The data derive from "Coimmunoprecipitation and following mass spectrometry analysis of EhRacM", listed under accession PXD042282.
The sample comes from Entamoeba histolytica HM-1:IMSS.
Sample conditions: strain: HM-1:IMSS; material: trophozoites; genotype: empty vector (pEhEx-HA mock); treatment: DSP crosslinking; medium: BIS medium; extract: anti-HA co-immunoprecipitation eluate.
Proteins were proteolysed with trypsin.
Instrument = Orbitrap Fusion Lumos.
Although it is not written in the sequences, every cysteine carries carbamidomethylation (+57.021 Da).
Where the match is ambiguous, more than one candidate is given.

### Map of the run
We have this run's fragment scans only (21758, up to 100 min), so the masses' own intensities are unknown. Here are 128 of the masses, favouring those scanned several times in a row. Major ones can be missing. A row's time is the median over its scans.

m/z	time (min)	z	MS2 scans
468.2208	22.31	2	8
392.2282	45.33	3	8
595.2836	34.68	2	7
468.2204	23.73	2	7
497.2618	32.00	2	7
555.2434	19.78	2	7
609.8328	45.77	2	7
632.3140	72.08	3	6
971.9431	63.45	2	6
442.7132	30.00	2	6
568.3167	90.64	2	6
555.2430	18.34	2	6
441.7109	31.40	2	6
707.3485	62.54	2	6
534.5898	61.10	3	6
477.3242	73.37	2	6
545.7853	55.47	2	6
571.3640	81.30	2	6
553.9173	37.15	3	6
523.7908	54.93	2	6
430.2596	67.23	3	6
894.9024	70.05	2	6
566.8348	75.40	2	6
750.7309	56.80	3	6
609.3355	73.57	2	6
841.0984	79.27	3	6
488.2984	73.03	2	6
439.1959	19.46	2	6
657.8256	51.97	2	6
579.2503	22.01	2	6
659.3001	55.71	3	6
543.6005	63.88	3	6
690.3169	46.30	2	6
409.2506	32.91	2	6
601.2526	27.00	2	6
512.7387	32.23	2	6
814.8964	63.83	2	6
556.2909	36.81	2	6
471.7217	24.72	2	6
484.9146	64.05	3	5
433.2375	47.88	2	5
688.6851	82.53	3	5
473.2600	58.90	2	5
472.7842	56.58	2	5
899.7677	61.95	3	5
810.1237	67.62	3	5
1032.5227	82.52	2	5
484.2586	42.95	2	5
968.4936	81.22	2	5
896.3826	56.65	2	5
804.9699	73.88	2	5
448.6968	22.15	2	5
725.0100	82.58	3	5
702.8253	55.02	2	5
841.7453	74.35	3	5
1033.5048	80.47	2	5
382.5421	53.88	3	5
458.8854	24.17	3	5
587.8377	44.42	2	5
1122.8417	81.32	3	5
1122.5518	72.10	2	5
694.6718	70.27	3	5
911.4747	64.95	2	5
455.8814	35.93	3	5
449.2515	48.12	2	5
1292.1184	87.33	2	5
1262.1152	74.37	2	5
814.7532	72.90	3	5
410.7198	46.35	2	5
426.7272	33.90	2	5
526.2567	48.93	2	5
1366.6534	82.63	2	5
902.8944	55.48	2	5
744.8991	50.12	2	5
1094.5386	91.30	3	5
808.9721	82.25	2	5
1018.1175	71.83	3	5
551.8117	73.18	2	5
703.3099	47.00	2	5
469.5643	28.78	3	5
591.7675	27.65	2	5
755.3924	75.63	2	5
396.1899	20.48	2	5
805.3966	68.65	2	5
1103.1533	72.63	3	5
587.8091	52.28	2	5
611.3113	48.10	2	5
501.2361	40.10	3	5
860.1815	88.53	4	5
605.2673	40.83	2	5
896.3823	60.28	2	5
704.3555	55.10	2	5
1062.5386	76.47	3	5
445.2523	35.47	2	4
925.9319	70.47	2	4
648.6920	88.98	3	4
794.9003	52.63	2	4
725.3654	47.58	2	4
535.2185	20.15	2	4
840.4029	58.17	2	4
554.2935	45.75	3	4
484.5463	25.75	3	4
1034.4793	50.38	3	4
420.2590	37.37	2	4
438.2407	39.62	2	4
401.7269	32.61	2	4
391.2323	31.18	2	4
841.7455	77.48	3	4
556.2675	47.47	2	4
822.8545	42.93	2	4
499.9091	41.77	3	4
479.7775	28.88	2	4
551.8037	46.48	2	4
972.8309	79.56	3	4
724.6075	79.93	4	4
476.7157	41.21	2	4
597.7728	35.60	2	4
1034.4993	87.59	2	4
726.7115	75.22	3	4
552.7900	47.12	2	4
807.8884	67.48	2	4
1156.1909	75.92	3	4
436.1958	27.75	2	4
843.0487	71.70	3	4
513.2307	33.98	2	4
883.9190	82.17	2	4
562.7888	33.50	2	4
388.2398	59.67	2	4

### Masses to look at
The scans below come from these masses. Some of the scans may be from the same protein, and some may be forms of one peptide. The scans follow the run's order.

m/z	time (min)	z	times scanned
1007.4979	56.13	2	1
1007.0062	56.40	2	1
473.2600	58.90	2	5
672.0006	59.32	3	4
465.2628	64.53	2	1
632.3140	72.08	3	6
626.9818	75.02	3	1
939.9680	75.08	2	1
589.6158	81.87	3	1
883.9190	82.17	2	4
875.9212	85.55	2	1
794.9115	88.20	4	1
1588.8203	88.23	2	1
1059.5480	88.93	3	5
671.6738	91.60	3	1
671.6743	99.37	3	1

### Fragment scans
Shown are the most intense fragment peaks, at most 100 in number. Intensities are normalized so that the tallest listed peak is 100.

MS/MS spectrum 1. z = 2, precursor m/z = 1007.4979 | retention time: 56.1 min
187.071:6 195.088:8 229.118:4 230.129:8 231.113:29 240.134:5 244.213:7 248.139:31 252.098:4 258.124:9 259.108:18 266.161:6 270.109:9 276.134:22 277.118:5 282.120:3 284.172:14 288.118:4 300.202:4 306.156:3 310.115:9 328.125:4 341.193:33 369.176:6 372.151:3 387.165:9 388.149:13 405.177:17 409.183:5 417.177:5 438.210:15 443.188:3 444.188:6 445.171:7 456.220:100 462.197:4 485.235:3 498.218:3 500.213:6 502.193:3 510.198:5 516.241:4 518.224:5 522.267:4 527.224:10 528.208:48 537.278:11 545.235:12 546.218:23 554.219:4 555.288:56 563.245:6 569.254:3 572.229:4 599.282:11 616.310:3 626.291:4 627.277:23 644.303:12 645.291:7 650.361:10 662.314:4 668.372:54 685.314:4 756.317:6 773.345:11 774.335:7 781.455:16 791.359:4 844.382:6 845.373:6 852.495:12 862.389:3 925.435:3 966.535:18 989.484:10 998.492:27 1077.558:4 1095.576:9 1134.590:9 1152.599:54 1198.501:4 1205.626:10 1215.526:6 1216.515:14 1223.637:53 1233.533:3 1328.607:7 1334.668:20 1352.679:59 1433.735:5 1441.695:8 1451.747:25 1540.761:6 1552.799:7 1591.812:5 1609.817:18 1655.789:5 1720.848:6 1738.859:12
Suggested sequence: QFEGTVEAGENAIIVN(+0.98)GHK (0.99)
Fragment annotation: 284.172 = y2, 341.193 = y3, 456.220 = y4, 555.288 = y5, 668.372 = y6, 781.455 = y7, 852.495 = y8, 966.535 = y9, 1095.576 = y10, 1152.599 = y11, 1223.637 = y12, 1352.679 = y13, 1451.747 = y14, 1552.799 = y15, 1609.817 = y16, 1738.859 = y17, 276.134 = b2, 405.177 = b3, 462.197 = b4, 563.245 = b5, 662.314 = b6, 791.359 = b7, 862.389 = b8, 1233.533 = b12, 266.161 = y2-H2O, 438.210 = y4-H2O, 1077.558 = y10-H2O, 1134.590 = y11-H2O, 1205.626 = y12-H2O, 1334.668 = y13-H2O, 1433.735 = y14-H2O, 1591.812 = y16-H2O, 1720.848 = y17-H2O, 258.124 = b2-H2O, 259.108 = b2-NH3, 387.165 = b3-H2O, 388.149 = b3-NH3, 444.188 = b4-H2O, 445.171 = b4-NH3, 545.235 = b5-H2O, 546.218 = b5-NH3, 644.303 = b6-H2O, 645.291 = b6-NH3, 773.345 = b7-H2O, 774.335 = b7-NH3, 844.382 = b8-H2O, 845.373 = b8-NH3, 1215.526 = b12-H2O, 1216.515 = b12-NH3, 1328.607 = b13-H2O, 1441.695 = b14-H2O, 1540.761 = b15-H2O, 1655.789 = b16-H2O, 925.435 = b18-H2O++, 248.139 = a2, 998.492 = parent-H2O++, 187.071 = EG internal, 195.088 = GH internal, 229.118 = VE internal, 270.109 = EGT-H2O internal, 277.118 = FE internal, 288.118 = EGT internal, 310.115 = N(+0.98)GH internal, 372.151 = AGEN internal, 409.183 = VN(+0.98)GH internal

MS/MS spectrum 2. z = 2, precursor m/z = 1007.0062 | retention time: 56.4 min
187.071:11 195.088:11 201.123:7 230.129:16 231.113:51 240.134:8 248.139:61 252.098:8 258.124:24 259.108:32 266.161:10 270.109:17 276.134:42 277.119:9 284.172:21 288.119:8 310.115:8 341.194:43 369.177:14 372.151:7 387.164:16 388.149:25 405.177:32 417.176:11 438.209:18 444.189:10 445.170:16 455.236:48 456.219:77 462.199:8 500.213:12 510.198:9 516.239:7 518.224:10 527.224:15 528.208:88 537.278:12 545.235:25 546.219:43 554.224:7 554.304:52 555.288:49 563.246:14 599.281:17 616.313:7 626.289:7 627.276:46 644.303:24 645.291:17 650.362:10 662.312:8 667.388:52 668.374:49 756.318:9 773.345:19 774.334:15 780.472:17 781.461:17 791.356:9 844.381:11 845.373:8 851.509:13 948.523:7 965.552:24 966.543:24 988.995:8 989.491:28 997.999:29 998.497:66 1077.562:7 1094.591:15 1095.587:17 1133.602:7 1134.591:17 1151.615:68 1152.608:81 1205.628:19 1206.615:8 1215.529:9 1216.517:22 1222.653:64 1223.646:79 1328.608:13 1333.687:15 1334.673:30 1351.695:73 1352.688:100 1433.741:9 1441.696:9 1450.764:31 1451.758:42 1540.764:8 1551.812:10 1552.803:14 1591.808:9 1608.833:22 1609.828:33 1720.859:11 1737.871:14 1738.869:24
Against scan 1, the neutral mass is about 0.98 Da lighter. Shared peaks include that scan's b2, b3, b4, b5, b6, b7, y2 and y3. Shifted by that mass: that scan's y4 to 455.236, y5 to 554.304, y6 to 667.388, y7 to 780.472, y8 to 851.509.
Suggested sequence: QFEGTVEAGENAIIVNGHK (0.99)
Fragment annotation: 284.172 = y2, 341.194 = y3, 455.236 = y4, 554.304 = y5, 667.388 = y6, 780.472 = y7, 851.509 = y8, 965.552 = y9, 1094.591 = y10, 1151.615 = y11, 1222.653 = y12, 1351.695 = y13, 1450.764 = y14, 1551.812 = y15, 1608.833 = y16, 1737.871 = y17, 276.134 = b2, 405.177 = b3, 462.199 = b4, 563.246 = b5, 662.312 = b6, 791.356 = b7, 266.161 = y2-H2O, 438.209 = y4-NH3, 537.278 = y5-NH3, 650.362 = y6-NH3, 948.523 = y9-NH3, 1077.562 = y10-NH3, 1133.602 = y11-H2O, 1134.591 = y11-NH3, 1205.628 = y12-NH3, 1333.687 = y13-H2O, 1334.673 = y13-NH3, 1433.741 = y14-NH3, 1591.808 = y16-NH3, 1720.859 = y17-NH3, 258.124 = b2-H2O, 259.108 = b2-NH3, 387.164 = b3-H2O, 388.149 = b3-NH3, 444.189 = b4-H2O, 445.170 = b4-NH3, 545.235 = b5-H2O, 546.219 = b5-NH3, 644.303 = b6-H2O, 645.291 = b6-NH3, 773.345 = b7-H2O, 774.334 = b7-NH3, 844.381 = b8-H2O, 845.373 = b8-NH3, 1215.529 = b12-H2O, 1216.517 = b12-NH3, 1328.608 = b13-H2O, 1441.696 = b14-H2O, 1540.764 = b15-H2O, 248.139 = a2, 997.999 = parent-H2O++, 998.497 = parent-NH3++, 187.071 = EG internal, 195.088 = GH internal, 201.123 = TV internal, 270.109 = EGT-H2O internal, 277.119 = FE internal, 288.119 = EGT internal, 372.151 = AGEN internal, 1095.587 = y10 M+1, 1223.646 = y12 M+1, 1352.688 = y13 M+1, 1451.758 = y14 M+1, 1552.803 = y15 M+1, 1609.828 = y16 M+1, 1738.869 = y17 M+1

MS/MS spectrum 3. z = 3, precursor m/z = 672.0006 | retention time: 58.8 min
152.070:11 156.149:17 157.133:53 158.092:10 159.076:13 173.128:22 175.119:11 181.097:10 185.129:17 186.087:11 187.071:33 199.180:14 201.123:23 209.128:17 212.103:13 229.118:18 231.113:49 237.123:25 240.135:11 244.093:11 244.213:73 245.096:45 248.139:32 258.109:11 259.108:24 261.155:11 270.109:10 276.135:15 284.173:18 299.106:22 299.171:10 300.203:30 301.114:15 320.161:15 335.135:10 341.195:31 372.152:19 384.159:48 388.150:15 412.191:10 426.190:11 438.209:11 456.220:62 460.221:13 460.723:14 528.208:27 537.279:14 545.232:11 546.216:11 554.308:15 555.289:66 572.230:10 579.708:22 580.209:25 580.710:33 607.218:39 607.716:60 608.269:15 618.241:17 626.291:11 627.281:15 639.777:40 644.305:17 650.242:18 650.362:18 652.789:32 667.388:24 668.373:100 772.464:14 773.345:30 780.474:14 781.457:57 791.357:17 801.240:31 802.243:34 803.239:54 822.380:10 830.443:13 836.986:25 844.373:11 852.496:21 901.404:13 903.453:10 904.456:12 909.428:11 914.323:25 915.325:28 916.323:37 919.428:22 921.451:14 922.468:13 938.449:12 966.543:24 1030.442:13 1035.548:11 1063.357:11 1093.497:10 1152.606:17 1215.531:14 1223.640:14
The same neutral mass as scan 1, in a different charge state, but 3 min later. Recurring here: that scan's y4, y5, y6, y7, y8, y9, y11 and y12.
Suggested sequence: QFEGTVEAGENAIIVN(+0.98)GHK (0.98)
Fragment annotation: 284.173 = y2, 341.195 = y3, 456.220 = y4, 555.289 = y5, 668.373 = y6, 781.457 = y7, 852.496 = y8, 966.543 = y9, 1152.606 = y11, 1223.640 = y12, 537.279 = y16+++, 276.135 = b2, 791.357 = b7, 438.209 = y4-H2O, 259.108 = b2-NH3, 388.150 = b3-NH3, 545.232 = b5-H2O, 546.216 = b5-NH3, 644.305 = b6-H2O, 773.345 = b7-H2O, 901.404 = b9-H2O, 1030.442 = b10-H2O, 1215.531 = b12-H2O, 248.139 = a2, 258.109 = EAG internal, 299.171 = NAI internal, 301.114 = GEN internal, 372.152 = AGEN internal

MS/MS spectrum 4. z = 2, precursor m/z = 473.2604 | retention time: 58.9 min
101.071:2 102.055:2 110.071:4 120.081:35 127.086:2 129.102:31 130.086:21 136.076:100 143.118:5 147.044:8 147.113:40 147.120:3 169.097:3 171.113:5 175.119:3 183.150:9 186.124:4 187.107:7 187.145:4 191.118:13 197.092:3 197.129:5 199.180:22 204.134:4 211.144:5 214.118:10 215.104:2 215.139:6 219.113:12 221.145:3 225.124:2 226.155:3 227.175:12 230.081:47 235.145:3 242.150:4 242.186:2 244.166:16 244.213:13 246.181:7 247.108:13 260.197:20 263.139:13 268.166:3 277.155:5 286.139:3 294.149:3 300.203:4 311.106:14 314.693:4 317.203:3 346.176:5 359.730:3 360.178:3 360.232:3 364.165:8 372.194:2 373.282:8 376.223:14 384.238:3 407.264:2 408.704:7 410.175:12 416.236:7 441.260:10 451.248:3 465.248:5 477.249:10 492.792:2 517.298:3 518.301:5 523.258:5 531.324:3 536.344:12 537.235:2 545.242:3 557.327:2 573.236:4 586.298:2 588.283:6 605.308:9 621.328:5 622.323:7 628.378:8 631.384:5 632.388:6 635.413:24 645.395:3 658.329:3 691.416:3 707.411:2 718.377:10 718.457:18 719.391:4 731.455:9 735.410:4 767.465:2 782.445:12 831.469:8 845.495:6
Suggested sequence: YM(+15.99)VYLLK (0.99)
Fragment annotation: 147.113 = y1, 260.197 = y2, 373.282 = y3, 536.344 = y4, 635.413 = y5, 782.445 = y6, 311.106 = b2, 410.175 = b3, 573.236 = b4, 129.102 = y1-H2O, 130.086 = y1-NH3, 242.186 = y2-H2O, 247.108 = b2-CH4SO, 346.176 = b3-CH4SO, 622.323 = b5-CH4SO, 735.410 = b6-CH4SO, 545.242 = a4, 441.260 = parent-CH4SO++, 376.223 = VYL internal, 523.258 = M(+15.99)VYL internal, 136.076 = imm. Y

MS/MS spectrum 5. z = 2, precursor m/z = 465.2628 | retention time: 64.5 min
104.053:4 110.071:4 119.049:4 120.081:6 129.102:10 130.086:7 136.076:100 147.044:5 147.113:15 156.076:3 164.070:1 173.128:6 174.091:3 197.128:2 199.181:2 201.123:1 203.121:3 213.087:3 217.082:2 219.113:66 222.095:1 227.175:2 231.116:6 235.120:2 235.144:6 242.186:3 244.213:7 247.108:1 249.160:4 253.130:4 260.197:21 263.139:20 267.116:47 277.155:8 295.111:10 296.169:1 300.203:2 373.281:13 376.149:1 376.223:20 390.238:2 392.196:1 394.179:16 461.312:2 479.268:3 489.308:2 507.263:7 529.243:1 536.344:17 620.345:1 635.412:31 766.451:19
Relative to scan 4, this peptide measures about 16.00 Da lighter. The peaks in common include scan 4's y1, y2, y3, y4 and y5. Shifted by that mass: that scan's b2 to 295.111, b3 to 394.179, y6 to 766.451.
Suggested sequence: YMVYLLK (0.99)
Fragment annotation: 147.113 = y1, 260.197 = y2, 373.281 = y3, 536.344 = y4, 635.412 = y5, 766.451 = y6, 295.111 = b2, 394.179 = b3, 129.102 = y1-H2O, 130.086 = y1-NH3, 242.186 = y2-H2O, 267.116 = a2, 199.181 = LL-CO internal, 203.121 = MV-CO internal, 227.175 = LL internal, 231.116 = MV internal, 235.144 = VY-CO internal, 249.160 = YL-CO internal, 263.139 = VY internal, 277.155 = YL internal, 376.223 = VYL internal, 390.238 = YLL internal, 489.308 = VYLL internal, 507.263 = MVYL internal, 104.053 = imm. M, 136.076 = imm. Y

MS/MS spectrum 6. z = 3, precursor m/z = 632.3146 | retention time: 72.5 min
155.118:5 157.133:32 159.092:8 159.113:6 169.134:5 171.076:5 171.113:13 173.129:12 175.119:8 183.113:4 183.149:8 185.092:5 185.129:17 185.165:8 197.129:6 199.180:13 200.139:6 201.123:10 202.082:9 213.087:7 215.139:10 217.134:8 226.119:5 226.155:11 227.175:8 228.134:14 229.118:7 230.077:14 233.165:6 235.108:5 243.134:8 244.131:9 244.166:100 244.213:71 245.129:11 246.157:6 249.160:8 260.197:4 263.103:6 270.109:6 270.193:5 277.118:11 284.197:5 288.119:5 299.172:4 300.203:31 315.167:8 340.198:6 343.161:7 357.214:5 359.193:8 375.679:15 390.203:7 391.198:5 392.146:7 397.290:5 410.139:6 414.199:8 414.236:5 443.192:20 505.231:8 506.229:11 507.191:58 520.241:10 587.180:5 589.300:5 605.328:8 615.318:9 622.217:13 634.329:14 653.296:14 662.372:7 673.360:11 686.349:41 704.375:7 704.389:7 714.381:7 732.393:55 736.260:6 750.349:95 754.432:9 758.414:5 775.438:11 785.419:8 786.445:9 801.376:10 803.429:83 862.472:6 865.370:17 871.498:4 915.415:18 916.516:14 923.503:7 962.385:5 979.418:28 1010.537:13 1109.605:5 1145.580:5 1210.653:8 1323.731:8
Suggested sequence: KDFELVAINDPFM(+15.99)DPK (0.99)
Fragment annotation: 244.166 = y2, 359.193 = y3, 506.229 = y4, 653.296 = y5, 750.349 = y6, 375.679 = y6++, 865.370 = y7, 979.418 = y8, 244.131 = b2, 391.198 = b3, 520.241 = b4, 732.393 = b6, 803.429 = b7, 916.516 = b8, 1145.580 = b10, 226.155 = y2-H2O, 589.300 = y5-CH4SO, 801.376 = y7-CH4SO, 915.415 = y8-CH4SO, 962.385 = y8-NH3, 226.119 = b2-H2O, 615.318 = b5-H2O, 714.381 = b6-H2O, 785.419 = b7-H2O, 686.349 = b12-H2O++, 775.438 = a7, 157.133 = AI-CO internal, 185.092 = DP-CO internal, 185.129 = AI internal, 200.139 = IN-CO internal, 202.082 = ND-CO internal, 213.087 = DP internal, 215.139 = EL-CO internal, 217.134 = PF-CO internal, 228.134 = IN internal, 230.077 = ND internal, 235.108 = DF-CO internal, 243.134 = EL internal, 245.129 = PF internal, 263.103 = DF internal, 277.118 = FE internal, 284.197 = LVA internal, 299.172 = AIN internal, 343.161 = IND internal, 390.203 = FEL internal, 392.146 = DFE internal, 410.139 = FM(+15.99)D internal, 414.199 = AIND internal, 505.231 = DFEL internal, 507.191 = DPFM(+15.99) internal
Looks chimeric with: GLNTALLTVSHIAVQEAR [z=3] - 171.113 = b2, 175.119 = y1, 246.157 = y2, 673.360 = y6, 786.445 = y7, 923.503 = y8, 1010.537 = y9, 1109.605 = y10, 1210.653 = y11, 1323.731 = y12

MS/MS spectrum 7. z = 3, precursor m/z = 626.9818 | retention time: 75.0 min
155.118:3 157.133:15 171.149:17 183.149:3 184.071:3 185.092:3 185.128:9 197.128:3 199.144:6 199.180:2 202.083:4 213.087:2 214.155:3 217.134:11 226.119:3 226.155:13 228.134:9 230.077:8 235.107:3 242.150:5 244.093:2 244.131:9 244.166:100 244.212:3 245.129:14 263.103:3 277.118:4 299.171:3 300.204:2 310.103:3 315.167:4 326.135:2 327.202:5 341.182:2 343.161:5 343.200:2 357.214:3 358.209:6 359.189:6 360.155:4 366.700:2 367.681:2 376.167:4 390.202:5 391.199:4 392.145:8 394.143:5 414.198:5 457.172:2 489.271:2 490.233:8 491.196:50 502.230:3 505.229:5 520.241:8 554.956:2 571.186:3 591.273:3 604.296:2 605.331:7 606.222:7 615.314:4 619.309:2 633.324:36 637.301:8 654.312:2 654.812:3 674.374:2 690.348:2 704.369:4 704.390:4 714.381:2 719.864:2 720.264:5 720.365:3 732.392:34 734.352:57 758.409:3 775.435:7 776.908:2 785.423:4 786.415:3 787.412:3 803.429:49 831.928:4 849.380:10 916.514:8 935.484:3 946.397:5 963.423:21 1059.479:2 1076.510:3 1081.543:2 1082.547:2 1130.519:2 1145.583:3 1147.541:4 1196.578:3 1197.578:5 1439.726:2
Compared with scan 6, this peptide measures about 16.00 Da lighter. Shared peaks include that scan's b3, b4, b6, b7, b8, b10, y2 and y3. Moved by the same mass, divided by the ion's charge: that scan's y4 to 490.233, y5 to 637.301, y6 to 734.352, y6++ to 367.681, y7 to 849.380.
Suggested sequence: KDFELVAINDPFMDPK (0.99)
Fragment annotation: 244.166 = y2, 359.189 = y3, 490.233 = y4, 637.301 = y5, 734.352 = y6, 367.681 = y6++, 849.380 = y7, 963.423 = y8, 1076.510 = y9, 1147.541 = y10, 244.131 = b2, 391.199 = b3, 520.241 = b4, 633.324 = b5, 732.392 = b6, 366.700 = b6++, 803.429 = b7, 916.514 = b8, 1145.583 = b10, 226.155 = y2-H2O, 341.182 = y3-H2O, 946.397 = y8-NH3, 1059.479 = y9-NH3, 1130.519 = y10-NH3, 226.119 = b2-H2O, 502.230 = b4-H2O, 615.314 = b5-H2O, 714.381 = b6-H2O, 785.423 = b7-H2O, 605.331 = a5, 775.435 = a7, 157.133 = AI-CO internal, 185.092 = DP-CO internal, 185.128 = AI internal, 202.083 = ND-CO internal, 213.087 = DP internal, 217.134 = PF-CO internal, 228.134 = IN internal, 230.077 = ND internal, 235.107 = DF-CO internal, 245.129 = PF internal, 263.103 = DF internal, 277.118 = FE internal, 299.171 = AIN internal, 343.161 = IND internal, 360.155 = DPF internal, 376.167 = PFM internal, 390.202 = FEL internal, 392.145 = DFE internal, 394.143 = FMD internal, 414.198 = AIND internal, 489.271 = FELV internal, 491.196 = DPFM internal, 505.229 = DFEL internal

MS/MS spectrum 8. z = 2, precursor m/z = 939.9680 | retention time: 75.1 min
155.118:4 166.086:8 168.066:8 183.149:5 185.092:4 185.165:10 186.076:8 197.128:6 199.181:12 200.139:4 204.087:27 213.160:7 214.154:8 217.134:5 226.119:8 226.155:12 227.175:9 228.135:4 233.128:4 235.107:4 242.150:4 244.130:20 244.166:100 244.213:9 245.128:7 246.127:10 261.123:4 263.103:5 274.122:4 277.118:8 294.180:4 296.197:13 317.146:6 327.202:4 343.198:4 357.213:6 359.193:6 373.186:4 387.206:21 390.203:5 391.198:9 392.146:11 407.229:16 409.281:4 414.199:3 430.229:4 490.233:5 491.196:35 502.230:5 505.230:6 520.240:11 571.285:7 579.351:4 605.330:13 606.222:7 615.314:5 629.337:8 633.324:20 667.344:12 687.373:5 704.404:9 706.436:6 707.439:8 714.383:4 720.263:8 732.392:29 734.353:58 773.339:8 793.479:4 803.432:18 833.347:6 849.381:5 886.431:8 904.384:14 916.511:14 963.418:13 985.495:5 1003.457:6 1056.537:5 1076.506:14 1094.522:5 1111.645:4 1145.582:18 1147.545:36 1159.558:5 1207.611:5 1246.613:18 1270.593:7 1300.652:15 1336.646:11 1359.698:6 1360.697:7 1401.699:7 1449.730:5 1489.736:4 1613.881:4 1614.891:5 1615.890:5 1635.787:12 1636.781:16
Same neutral mass as scan 7, at another charge and at about the same time. Recurring here: that scan's y2, y3, y4, y6, y7, y8, y9 and y10.
Suggested sequence: KDFELVAINDPFMDPK (0.99)
Fragment annotation: 244.166 = y2, 359.193 = y3, 490.233 = y4, 734.353 = y6, 849.381 = y7, 963.418 = y8, 1076.506 = y9, 1147.545 = y10, 1246.613 = y11, 1359.698 = y12, 244.130 = b2, 391.198 = b3, 520.240 = b4, 633.324 = b5, 732.392 = b6, 803.432 = b7, 916.511 = b8, 1145.582 = b10, 226.155 = y2-H2O, 226.119 = b2-H2O, 373.186 = b3-H2O, 502.230 = b4-H2O, 615.314 = b5-H2O, 714.383 = b6-H2O, 605.330 = a5, 185.165 = LV-CO internal, 200.139 = IN-CO internal, 213.160 = LV internal, 217.134 = PF-CO internal, 228.135 = IN internal, 235.107 = DF-CO internal, 245.128 = PF internal, 263.103 = DF internal, 277.118 = FE internal, 390.203 = FEL internal, 392.146 = DFE internal, 414.199 = AIND internal, 491.196 = DPFM internal, 505.230 = DFEL internal, 1360.697 = y12 M+1
Looks chimeric with: LICIPTTSGTGSEVTPFAVISDHETGK [z=3] - 227.175 = b2, 387.206 = b3, 571.285 = y5, 773.339 = y7, 886.431 = y8, 985.495 = y9, 1056.537 = y10, 1300.652 = y12, 1401.699 = y13

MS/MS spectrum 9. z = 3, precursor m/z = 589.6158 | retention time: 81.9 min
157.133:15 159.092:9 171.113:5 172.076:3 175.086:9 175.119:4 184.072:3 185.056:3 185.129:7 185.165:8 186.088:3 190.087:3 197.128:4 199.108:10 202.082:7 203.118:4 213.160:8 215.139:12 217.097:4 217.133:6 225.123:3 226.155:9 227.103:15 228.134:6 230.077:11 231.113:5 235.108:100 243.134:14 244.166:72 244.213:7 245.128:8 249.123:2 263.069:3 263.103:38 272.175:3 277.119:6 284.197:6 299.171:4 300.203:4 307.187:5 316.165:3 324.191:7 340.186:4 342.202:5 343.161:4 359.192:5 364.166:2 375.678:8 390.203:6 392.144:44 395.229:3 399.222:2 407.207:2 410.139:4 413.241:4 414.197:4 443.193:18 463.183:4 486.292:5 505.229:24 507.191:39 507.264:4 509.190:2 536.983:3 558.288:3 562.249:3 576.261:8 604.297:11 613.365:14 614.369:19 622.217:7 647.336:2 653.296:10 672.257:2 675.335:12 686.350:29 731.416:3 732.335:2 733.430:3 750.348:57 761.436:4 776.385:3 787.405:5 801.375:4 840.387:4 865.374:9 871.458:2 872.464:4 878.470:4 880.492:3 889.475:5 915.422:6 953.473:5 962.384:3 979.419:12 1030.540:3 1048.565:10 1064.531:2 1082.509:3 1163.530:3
Compared with scan 6, the neutral mass is about 128.10 Da lighter. The peaks in common include that scan's y2, y3, y5, y6, y6++, y7 and y8. Moved by the same mass: scan 6's b3 to 263.103 (b2 here), b4 to 392.144 (b3 here), b6 to 604.297 (b5 here), b7 to 675.335 (b6 here).
Suggested sequence: DFELVAINDPFM(+15.99)DPK (0.99)
Fragment annotation: 244.166 = y2, 359.192 = y3, 653.296 = y5, 750.348 = y6, 375.678 = y6++, 865.374 = y7, 979.419 = y8, 1163.530 = y10, 263.103 = b2, 392.144 = b3, 505.229 = b4, 604.297 = b5, 675.335 = b6, 226.155 = y2-H2O, 686.350 = y6-CH4SO, 732.335 = y6-H2O, 801.375 = y7-CH4SO, 915.422 = y8-CH4SO, 962.384 = y8-NH3, 235.108 = a2, 647.336 = a6, 157.133 = AI-CO internal, 171.113 = VA internal, 185.129 = AI internal, 185.165 = LV-CO internal, 202.082 = ND-CO internal, 213.160 = LV internal, 215.139 = EL-CO internal, 217.133 = PF-CO internal, 225.123 = EL-H2O internal, 228.134 = IN internal, 230.077 = ND internal, 243.134 = EL internal, 245.128 = PF internal, 249.123 = FE-CO internal, 263.069 = M(+15.99)D internal, 277.119 = FE internal, 284.197 = LVA internal, 299.171 = AIN internal, 324.191 = ELV-H2O internal, 342.202 = ELV internal, 343.161 = IND internal, 390.203 = FEL internal, 410.139 = FM(+15.99)D internal, 413.241 = ELVA internal, 414.197 = AIND internal, 507.191 = DPFM(+15.99) internal

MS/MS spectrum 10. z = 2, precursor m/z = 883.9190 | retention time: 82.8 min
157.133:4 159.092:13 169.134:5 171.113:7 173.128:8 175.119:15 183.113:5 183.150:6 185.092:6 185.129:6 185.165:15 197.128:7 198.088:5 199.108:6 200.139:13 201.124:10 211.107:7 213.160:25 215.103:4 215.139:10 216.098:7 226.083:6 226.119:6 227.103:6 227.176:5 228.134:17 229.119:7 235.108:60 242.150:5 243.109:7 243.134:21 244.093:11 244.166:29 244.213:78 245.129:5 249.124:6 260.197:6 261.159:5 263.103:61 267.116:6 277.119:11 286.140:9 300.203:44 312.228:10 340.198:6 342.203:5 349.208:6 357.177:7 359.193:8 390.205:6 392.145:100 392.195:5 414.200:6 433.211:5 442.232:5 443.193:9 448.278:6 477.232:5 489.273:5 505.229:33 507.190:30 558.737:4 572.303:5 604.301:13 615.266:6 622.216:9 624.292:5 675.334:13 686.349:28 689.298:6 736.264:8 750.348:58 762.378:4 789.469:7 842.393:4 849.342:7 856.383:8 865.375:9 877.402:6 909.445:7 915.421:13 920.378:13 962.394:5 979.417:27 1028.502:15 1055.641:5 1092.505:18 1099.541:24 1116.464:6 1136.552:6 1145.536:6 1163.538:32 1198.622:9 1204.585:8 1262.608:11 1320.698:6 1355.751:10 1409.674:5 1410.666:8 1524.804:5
Same neutral mass as scan 9, at another charge. Shared peaks include that scan's b5, b6, y2, y3, y6, y7, y8 and y10.
Suggested sequence: DFELVAINDPFM(+15.99)DPK (0.99)
Fragment annotation: 244.166 = y2, 359.193 = y3, 750.348 = y6, 865.375 = y7, 979.417 = y8, 1092.505 = y9, 1163.538 = y10, 1262.608 = y11, 263.103 = b2, 392.145 = b3, 505.229 = b4, 604.301 = b5, 675.334 = b6, 442.232 = y4-CH4SO, 686.349 = y6-CH4SO, 915.421 = y8-CH4SO, 962.394 = y8-NH3, 1028.502 = y9-CH4SO, 1099.541 = y10-CH4SO, 1145.536 = y10-H2O, 235.108 = a2, 477.232 = a4, 342.203 = ELV internal, 390.205 = FEL internal, 414.200 = AIND internal, 489.273 = FELV internal, 507.190 = DPFM(+15.99) internal

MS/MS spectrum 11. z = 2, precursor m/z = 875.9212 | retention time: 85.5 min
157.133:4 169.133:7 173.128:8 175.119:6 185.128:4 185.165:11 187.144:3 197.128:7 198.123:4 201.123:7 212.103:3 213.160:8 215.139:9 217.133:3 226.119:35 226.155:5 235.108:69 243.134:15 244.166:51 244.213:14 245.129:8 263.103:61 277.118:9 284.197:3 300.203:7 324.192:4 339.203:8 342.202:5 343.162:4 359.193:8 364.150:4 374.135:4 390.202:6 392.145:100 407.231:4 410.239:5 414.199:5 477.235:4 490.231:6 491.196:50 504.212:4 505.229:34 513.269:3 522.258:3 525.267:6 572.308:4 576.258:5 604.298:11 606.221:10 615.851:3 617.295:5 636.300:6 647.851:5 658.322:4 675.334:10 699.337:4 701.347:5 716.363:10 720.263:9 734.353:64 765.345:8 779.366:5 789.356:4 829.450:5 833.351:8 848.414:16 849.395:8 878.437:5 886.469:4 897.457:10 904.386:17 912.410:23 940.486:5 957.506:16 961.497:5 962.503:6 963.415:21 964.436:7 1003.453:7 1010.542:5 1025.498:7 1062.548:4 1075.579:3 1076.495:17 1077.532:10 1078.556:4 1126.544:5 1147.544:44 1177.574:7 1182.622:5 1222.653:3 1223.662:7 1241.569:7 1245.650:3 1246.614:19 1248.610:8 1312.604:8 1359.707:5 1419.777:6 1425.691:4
Relative to scan 10, the neutral mass is about 16.00 Da lighter. Recurring here: that scan's b2, b3, b4, b5, b6, y2 and y3. Shifted by that mass: that scan's y6 to 734.353, y10 to 1147.544, y11 to 1246.614.
Suggested sequence: DFELVAINDPFMDPK (0.99)
Fragment annotation: 244.166 = y2, 359.193 = y3, 490.231 = y4, 734.353 = y6, 1147.544 = y10, 1246.614 = y11, 1359.707 = y12, 263.103 = b2, 392.145 = b3, 505.229 = b4, 604.298 = b5, 675.334 = b6, 226.155 = y2-H2O, 374.135 = b3-H2O, 235.108 = a2, 364.150 = a3, 477.235 = a4, 157.133 = AI-CO internal, 185.128 = AI internal, 185.165 = LV-CO internal, 213.160 = LV internal, 215.139 = EL-CO internal, 217.133 = PF-CO internal, 243.134 = EL internal, 245.129 = PF internal, 277.118 = FE internal, 284.197 = LVA internal, 324.192 = ELV-H2O internal, 342.202 = ELV internal, 343.162 = IND internal, 390.202 = FEL internal, 414.199 = AIND internal, 491.196 = DPFM internal

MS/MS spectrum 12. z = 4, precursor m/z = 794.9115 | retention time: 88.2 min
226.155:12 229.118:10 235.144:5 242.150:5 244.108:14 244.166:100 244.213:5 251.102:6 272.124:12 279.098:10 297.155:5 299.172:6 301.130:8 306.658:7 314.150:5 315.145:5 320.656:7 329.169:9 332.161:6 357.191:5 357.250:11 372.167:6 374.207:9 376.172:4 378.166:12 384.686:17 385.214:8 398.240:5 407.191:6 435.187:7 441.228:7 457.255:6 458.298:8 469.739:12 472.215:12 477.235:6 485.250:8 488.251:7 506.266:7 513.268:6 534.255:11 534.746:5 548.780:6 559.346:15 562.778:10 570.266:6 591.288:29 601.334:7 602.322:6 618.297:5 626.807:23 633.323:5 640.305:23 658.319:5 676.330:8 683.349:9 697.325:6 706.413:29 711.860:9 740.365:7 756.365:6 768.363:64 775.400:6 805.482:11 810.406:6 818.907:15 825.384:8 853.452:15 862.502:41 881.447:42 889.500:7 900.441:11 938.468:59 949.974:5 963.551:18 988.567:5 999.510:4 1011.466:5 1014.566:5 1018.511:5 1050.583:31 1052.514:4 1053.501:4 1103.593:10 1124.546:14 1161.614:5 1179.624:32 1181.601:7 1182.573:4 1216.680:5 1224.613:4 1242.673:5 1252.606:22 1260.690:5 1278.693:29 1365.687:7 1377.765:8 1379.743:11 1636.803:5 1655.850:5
Suggested sequence: AERDPAQIGWGALGVDYVVESTGVFTTIPK (0.99)
Fragment annotation: 244.166 = y2, 357.250 = y3, 458.298 = y4, 559.346 = y5, 706.413 = y6, 805.482 = y7, 862.502 = y8, 963.551 = y9, 1050.583 = y10, 1179.624 = y11, 1278.693 = y12, 1377.765 = y13, 1655.850 = y15, 357.191 = b3, 472.215 = b4, 640.305 = b6, 320.656 = b6++, 768.363 = b7, 384.686 = b7++, 881.447 = b8, 441.228 = b8++, 938.468 = b9, 469.739 = b9++, 1124.546 = b10, 562.778 = b10++, 591.288 = b11++, 1252.606 = b12, 626.807 = b12++, 1365.687 = b13, 683.349 = b13++, 711.860 = b14++, 1636.803 = b16, 818.907 = b16++, 900.441 = b17++, 949.974 = b18++, 999.510 = b19++, 226.155 = y2-H2O, 1161.614 = y11-H2O, 1260.690 = y12-H2O, 376.172 = b7-NH3++, 618.297 = b12-NH3++, 740.365 = a7, 853.452 = a8, 1224.613 = a12, 229.118 = VE internal, 242.150 = QI internal, 244.108 = GW internal, 251.102 = DY-CO internal, 272.124 = GVD internal, 279.098 = DY internal, 297.155 = PAQ internal, 299.172 = QIG internal, 301.130 = GWG internal, 315.145 = WGA internal, 372.167 = GWGA internal, 378.166 = VDY internal, 435.187 = GVDY internal, 477.235 = VDYV internal, 485.250 = QIGW internal

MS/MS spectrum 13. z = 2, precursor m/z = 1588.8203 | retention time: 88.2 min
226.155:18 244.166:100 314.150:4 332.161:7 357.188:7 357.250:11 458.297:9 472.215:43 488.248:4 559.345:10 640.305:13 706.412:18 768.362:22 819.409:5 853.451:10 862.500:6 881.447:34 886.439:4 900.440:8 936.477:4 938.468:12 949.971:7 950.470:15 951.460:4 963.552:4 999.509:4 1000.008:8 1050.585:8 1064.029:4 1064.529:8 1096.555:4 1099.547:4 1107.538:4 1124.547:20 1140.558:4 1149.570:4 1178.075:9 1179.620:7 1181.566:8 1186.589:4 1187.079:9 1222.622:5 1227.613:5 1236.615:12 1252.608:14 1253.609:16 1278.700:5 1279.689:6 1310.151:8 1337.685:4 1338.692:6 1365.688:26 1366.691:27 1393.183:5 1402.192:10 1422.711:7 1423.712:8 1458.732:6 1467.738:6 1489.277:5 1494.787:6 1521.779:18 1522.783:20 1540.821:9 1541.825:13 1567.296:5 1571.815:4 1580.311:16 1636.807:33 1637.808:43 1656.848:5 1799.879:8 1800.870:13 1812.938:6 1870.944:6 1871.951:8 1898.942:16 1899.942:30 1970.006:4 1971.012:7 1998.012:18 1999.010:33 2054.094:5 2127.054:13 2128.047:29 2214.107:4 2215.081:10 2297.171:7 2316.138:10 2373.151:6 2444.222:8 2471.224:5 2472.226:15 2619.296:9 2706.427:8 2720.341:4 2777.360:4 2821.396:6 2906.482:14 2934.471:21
Same neutral mass as scan 12, at another charge and at about the same time. Shared peaks include scan 12's y4, y5, y6, y8, y9, y10, y11 and y12.
Suggested sequence: AERDPAQIGWGALGVDYVVESTGVFTTIPK (0.99)
Fragment annotation: 244.166 = y2, 357.250 = y3, 458.297 = y4, 559.345 = y5, 706.412 = y6, 862.500 = y8, 963.552 = y9, 1050.585 = y10, 1179.620 = y11, 1278.700 = y12, 1540.821 = y14, 357.188 = b3, 472.215 = b4, 640.305 = b6, 768.362 = b7, 881.447 = b8, 938.468 = b9, 1124.547 = b10, 1181.566 = b11, 1252.608 = b12, 1365.688 = b13, 1422.711 = b14, 1521.779 = b15, 1636.807 = b16, 1799.879 = b17, 900.440 = b17++, 1898.942 = b18, 949.971 = b18++, 1998.012 = b19, 999.509 = b19++, 2127.054 = b20, 1064.029 = b20++, 1107.538 = b21++, 1186.589 = b23++, 2471.224 = b24, 226.155 = y2-H2O, 1178.075 = b23-NH3++, 1402.192 = b27-NH3++, 1458.732 = b28-NH3++, 853.451 = a8, 1096.555 = a10, 1870.944 = a18, 1970.006 = a19, 1580.311 = parent-NH3++, 950.470 = b18++ M+1, 1000.008 = b19++ M+1, 1064.529 = b20++ M+1, 1253.609 = b12 M+1, 1366.691 = b13 M+1, 1423.712 = b14 M+1, 1522.783 = b15 M+1, 1541.825 = y14 M+1, 1637.808 = b16 M+1, 1800.870 = b17 M+1, 1871.951 = a18 M+1, 1899.942 = b18 M+1, 1971.012 = a19 M+1, 1999.010 = b19 M+1, 2128.047 = b20 M+1

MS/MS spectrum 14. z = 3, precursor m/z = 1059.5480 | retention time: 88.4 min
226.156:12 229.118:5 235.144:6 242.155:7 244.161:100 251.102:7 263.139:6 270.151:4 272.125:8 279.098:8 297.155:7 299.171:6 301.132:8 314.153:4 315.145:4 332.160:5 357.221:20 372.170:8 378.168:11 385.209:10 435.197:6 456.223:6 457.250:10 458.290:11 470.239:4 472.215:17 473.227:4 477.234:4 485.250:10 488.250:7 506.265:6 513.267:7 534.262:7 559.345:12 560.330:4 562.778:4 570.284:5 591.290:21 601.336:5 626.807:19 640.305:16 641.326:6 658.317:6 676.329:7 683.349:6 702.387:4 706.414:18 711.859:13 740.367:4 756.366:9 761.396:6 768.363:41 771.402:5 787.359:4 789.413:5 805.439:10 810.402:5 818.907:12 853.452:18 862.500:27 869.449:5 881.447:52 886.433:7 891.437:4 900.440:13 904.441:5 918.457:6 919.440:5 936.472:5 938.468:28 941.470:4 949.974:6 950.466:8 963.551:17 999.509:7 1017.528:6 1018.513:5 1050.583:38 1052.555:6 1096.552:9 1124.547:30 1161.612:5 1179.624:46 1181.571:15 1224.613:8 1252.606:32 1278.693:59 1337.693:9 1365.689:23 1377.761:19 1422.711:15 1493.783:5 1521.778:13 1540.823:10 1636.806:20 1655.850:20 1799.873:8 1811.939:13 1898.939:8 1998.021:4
The same neutral mass as scan 13, in a different charge state and at about the same time. Shared peaks include scan 13's y5, y6, y8, y9, y10, y11, y12 and y14.
Suggested sequence: AERDPAQIGWGALGVDYVVESTGVFTTIPK (0.99)
Fragment annotation: 559.345 = y5, 706.414 = y6, 862.500 = y8, 963.551 = y9, 1050.583 = y10, 1179.624 = y11, 1278.693 = y12, 1377.761 = y13, 1540.823 = y14, 1655.850 = y15, 1811.939 = y17, 472.215 = b4, 640.305 = b6, 768.363 = b7, 881.447 = b8, 938.468 = b9, 1124.547 = b10, 562.778 = b10++, 1181.571 = b11, 591.290 = b11++, 1252.606 = b12, 626.807 = b12++, 1365.689 = b13, 683.349 = b13++, 1422.711 = b14, 711.859 = b14++, 1521.778 = b15, 761.396 = b15++, 1636.806 = b16, 818.907 = b16++, 1799.873 = b17, 900.440 = b17++, 1898.939 = b18, 949.974 = b18++, 1998.021 = b19, 999.509 = b19++, 226.156 = y2-H2O, 1161.612 = y11-H2O, 869.449 = y16-NH3++, 891.437 = b17-H2O++, 740.367 = a7, 853.452 = a8, 1096.552 = a10, 1224.613 = a12, 1337.693 = a13, 1493.783 = a15, 229.118 = VE internal, 235.144 = YV-CO internal, 251.102 = DY-CO internal, 263.139 = YV internal, 272.125 = GVD internal, 279.098 = DY internal, 297.155 = PAQ internal, 299.171 = QIG internal, 301.132 = GWG internal, 315.145 = WGA internal, 372.170 = GWGA internal, 378.168 = VDY internal, 385.209 = LGVD internal, 477.234 = VDYV internal, 485.250 = QIGW internal

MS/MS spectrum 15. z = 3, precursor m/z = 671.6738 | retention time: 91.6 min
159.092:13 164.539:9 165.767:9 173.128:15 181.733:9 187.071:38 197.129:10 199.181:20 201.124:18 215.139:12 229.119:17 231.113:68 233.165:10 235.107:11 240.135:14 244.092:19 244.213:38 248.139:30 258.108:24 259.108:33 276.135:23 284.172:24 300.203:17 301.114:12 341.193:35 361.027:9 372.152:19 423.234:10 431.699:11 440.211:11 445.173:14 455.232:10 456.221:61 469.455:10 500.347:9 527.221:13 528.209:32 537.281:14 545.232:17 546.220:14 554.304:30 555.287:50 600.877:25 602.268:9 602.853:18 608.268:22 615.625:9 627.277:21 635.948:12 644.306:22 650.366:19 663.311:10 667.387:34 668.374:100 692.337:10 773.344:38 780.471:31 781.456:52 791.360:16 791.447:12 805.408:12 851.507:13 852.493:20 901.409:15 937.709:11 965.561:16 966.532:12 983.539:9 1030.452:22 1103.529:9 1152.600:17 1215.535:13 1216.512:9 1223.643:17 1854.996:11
The same neutral mass as scan 2, at another charge, but 35 min later. Shared peaks include scan 2's y2, y3, y4, y5, y6, y7, y8 and y9.
Suggested sequence: QFEGTVEAGENAIIVNGHK (0.99)
Fragment annotation: 284.172 = y2, 341.193 = y3, 455.232 = y4, 554.304 = y5, 667.387 = y6, 780.471 = y7, 851.507 = y8, 965.561 = y9, 276.135 = b2, 791.360 = b7, 537.281 = y5-NH3, 650.366 = y6-NH3, 259.108 = b2-NH3, 445.173 = b4-NH3, 545.232 = b5-H2O, 546.220 = b5-NH3, 644.306 = b6-H2O, 773.344 = b7-H2O, 901.409 = b9-H2O, 1030.452 = b10-H2O, 1215.535 = b12-H2O, 1216.512 = b12-NH3, 248.139 = a2, 258.108 = EAG internal, 301.114 = GEN internal, 372.152 = AGEN internal

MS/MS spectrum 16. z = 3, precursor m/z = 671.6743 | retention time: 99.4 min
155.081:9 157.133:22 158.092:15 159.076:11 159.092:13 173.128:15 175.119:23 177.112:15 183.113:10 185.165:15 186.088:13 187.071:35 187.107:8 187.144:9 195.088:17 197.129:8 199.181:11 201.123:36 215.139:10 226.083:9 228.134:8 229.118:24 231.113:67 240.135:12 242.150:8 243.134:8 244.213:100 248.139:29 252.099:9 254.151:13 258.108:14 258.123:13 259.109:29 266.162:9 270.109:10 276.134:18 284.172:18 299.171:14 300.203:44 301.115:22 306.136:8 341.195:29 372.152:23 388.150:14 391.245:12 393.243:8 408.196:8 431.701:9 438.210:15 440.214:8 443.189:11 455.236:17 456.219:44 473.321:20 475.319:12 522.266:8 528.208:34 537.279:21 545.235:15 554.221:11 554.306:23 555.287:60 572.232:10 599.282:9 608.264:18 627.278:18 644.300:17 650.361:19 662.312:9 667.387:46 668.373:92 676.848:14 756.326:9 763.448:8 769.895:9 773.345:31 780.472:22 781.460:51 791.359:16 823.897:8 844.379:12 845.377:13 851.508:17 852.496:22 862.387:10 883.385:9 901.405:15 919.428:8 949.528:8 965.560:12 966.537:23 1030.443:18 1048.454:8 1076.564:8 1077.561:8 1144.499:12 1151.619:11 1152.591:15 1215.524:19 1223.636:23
The same precursor as scan 15, but 8 min later. The peaks in common include that scan's y2, y3, y4, y5, y6, y7, y8 and y9.
Suggested sequence: QFEGTVEAGENAIIVNGHK (0.99)
Fragment annotation: 284.172 = y2, 341.195 = y3, 455.236 = y4, 554.306 = y5, 667.387 = y6, 780.472 = y7, 851.508 = y8, 965.560 = y9, 1151.619 = y11, 276.134 = b2, 662.312 = b6, 791.359 = b7, 862.387 = b8, 919.428 = b9, 1048.454 = b10, 266.162 = y2-H2O, 438.210 = y4-NH3, 537.279 = y5-NH3, 650.361 = y6-NH3, 763.448 = y7-NH3, 1077.561 = y10-NH3, 258.123 = b2-H2O, 259.109 = b2-NH3, 388.150 = b3-NH3, 545.235 = b5-H2O, 644.300 = b6-H2O, 773.345 = b7-H2O, 844.379 = b8-H2O, 845.377 = b8-NH3, 901.405 = b9-H2O, 1030.443 = b10-H2O, 1144.499 = b11-H2O, 1215.524 = b12-H2O, 248.139 = a2, 258.108 = EAG internal, 299.171 = NAI internal, 301.115 = GEN internal, 372.152 = AGEN internal, 408.196 = VNGH internal

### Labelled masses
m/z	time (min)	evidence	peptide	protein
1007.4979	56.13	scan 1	QFEGTVEAGENAIIVN(+0.98)GHK	Glyceraldehyde-3-phosphate dehydrogenase (C4LVR9)
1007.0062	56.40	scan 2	QFEGTVEAGENAIIVNGHK	Glyceraldehyde-3-phosphate dehydrogenase (C4LVR9)
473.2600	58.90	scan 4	YM(+15.99)VYLLK	Glyceraldehyde-3-phosphate dehydrogenase (C4LVR9)
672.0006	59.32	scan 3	QFEGTVEAGENAIIVN(+0.98)GHK	Glyceraldehyde-3-phosphate dehydrogenase (C4LVR9)
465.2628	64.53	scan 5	YMVYLLK	Glyceraldehyde-3-phosphate dehydrogenase (C4LVR9)
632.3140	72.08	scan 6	KDFELVAINDPFM(+15.99)DPK	Glyceraldehyde-3-phosphate dehydrogenase (C4LVR9)
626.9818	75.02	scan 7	KDFELVAINDPFMDPK	Glyceraldehyde-3-phosphate dehydrogenase (C4LVR9)
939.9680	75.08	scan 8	KDFELVAINDPFMDPK	Glyceraldehyde-3-phosphate dehydrogenase (C4LVR9)
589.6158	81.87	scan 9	DFELVAINDPFM(+15.99)DPK	Glyceraldehyde-3-phosphate dehydrogenase (C4LVR9)
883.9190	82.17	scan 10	DFELVAINDPFM(+15.99)DPK	Glyceraldehyde-3-phosphate dehydrogenase (C4LVR9)
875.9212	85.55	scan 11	DFELVAINDPFMDPK	Glyceraldehyde-3-phosphate dehydrogenase (C4LVR9)
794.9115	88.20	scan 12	AERDPAQIGWGALGVDYVVESTGVFTTIPK	Glyceraldehyde-3-phosphate dehydrogenase (C4LVR9)
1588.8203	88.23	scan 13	AERDPAQIGWGALGVDYVVESTGVFTTIPK	Glyceraldehyde-3-phosphate dehydrogenase (C4LVR9)
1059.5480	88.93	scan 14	AERDPAQIGWGALGVDYVVESTGVFTTIPK	Glyceraldehyde-3-phosphate dehydrogenase (C4LVR9)
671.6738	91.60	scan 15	QFEGTVEAGENAIIVNGHK	Glyceraldehyde-3-phosphate dehydrogenase (C4LVR9)
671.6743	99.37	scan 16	QFEGTVEAGENAIIVNGHK	Glyceraldehyde-3-phosphate dehydrogenase (C4LVR9)

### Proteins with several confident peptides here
- Scans 1, 2, 3, 4, 5, 6, 7, 8, 9, 10, 11, 12, 13, 14, 15 and 16: 5 peptides of Glyceraldehyde-3-phosphate dehydrogenase (EHI_008200, C4LVR9). These scans cover residues 25-47, 54-72 and 77-106 of its 334 residues.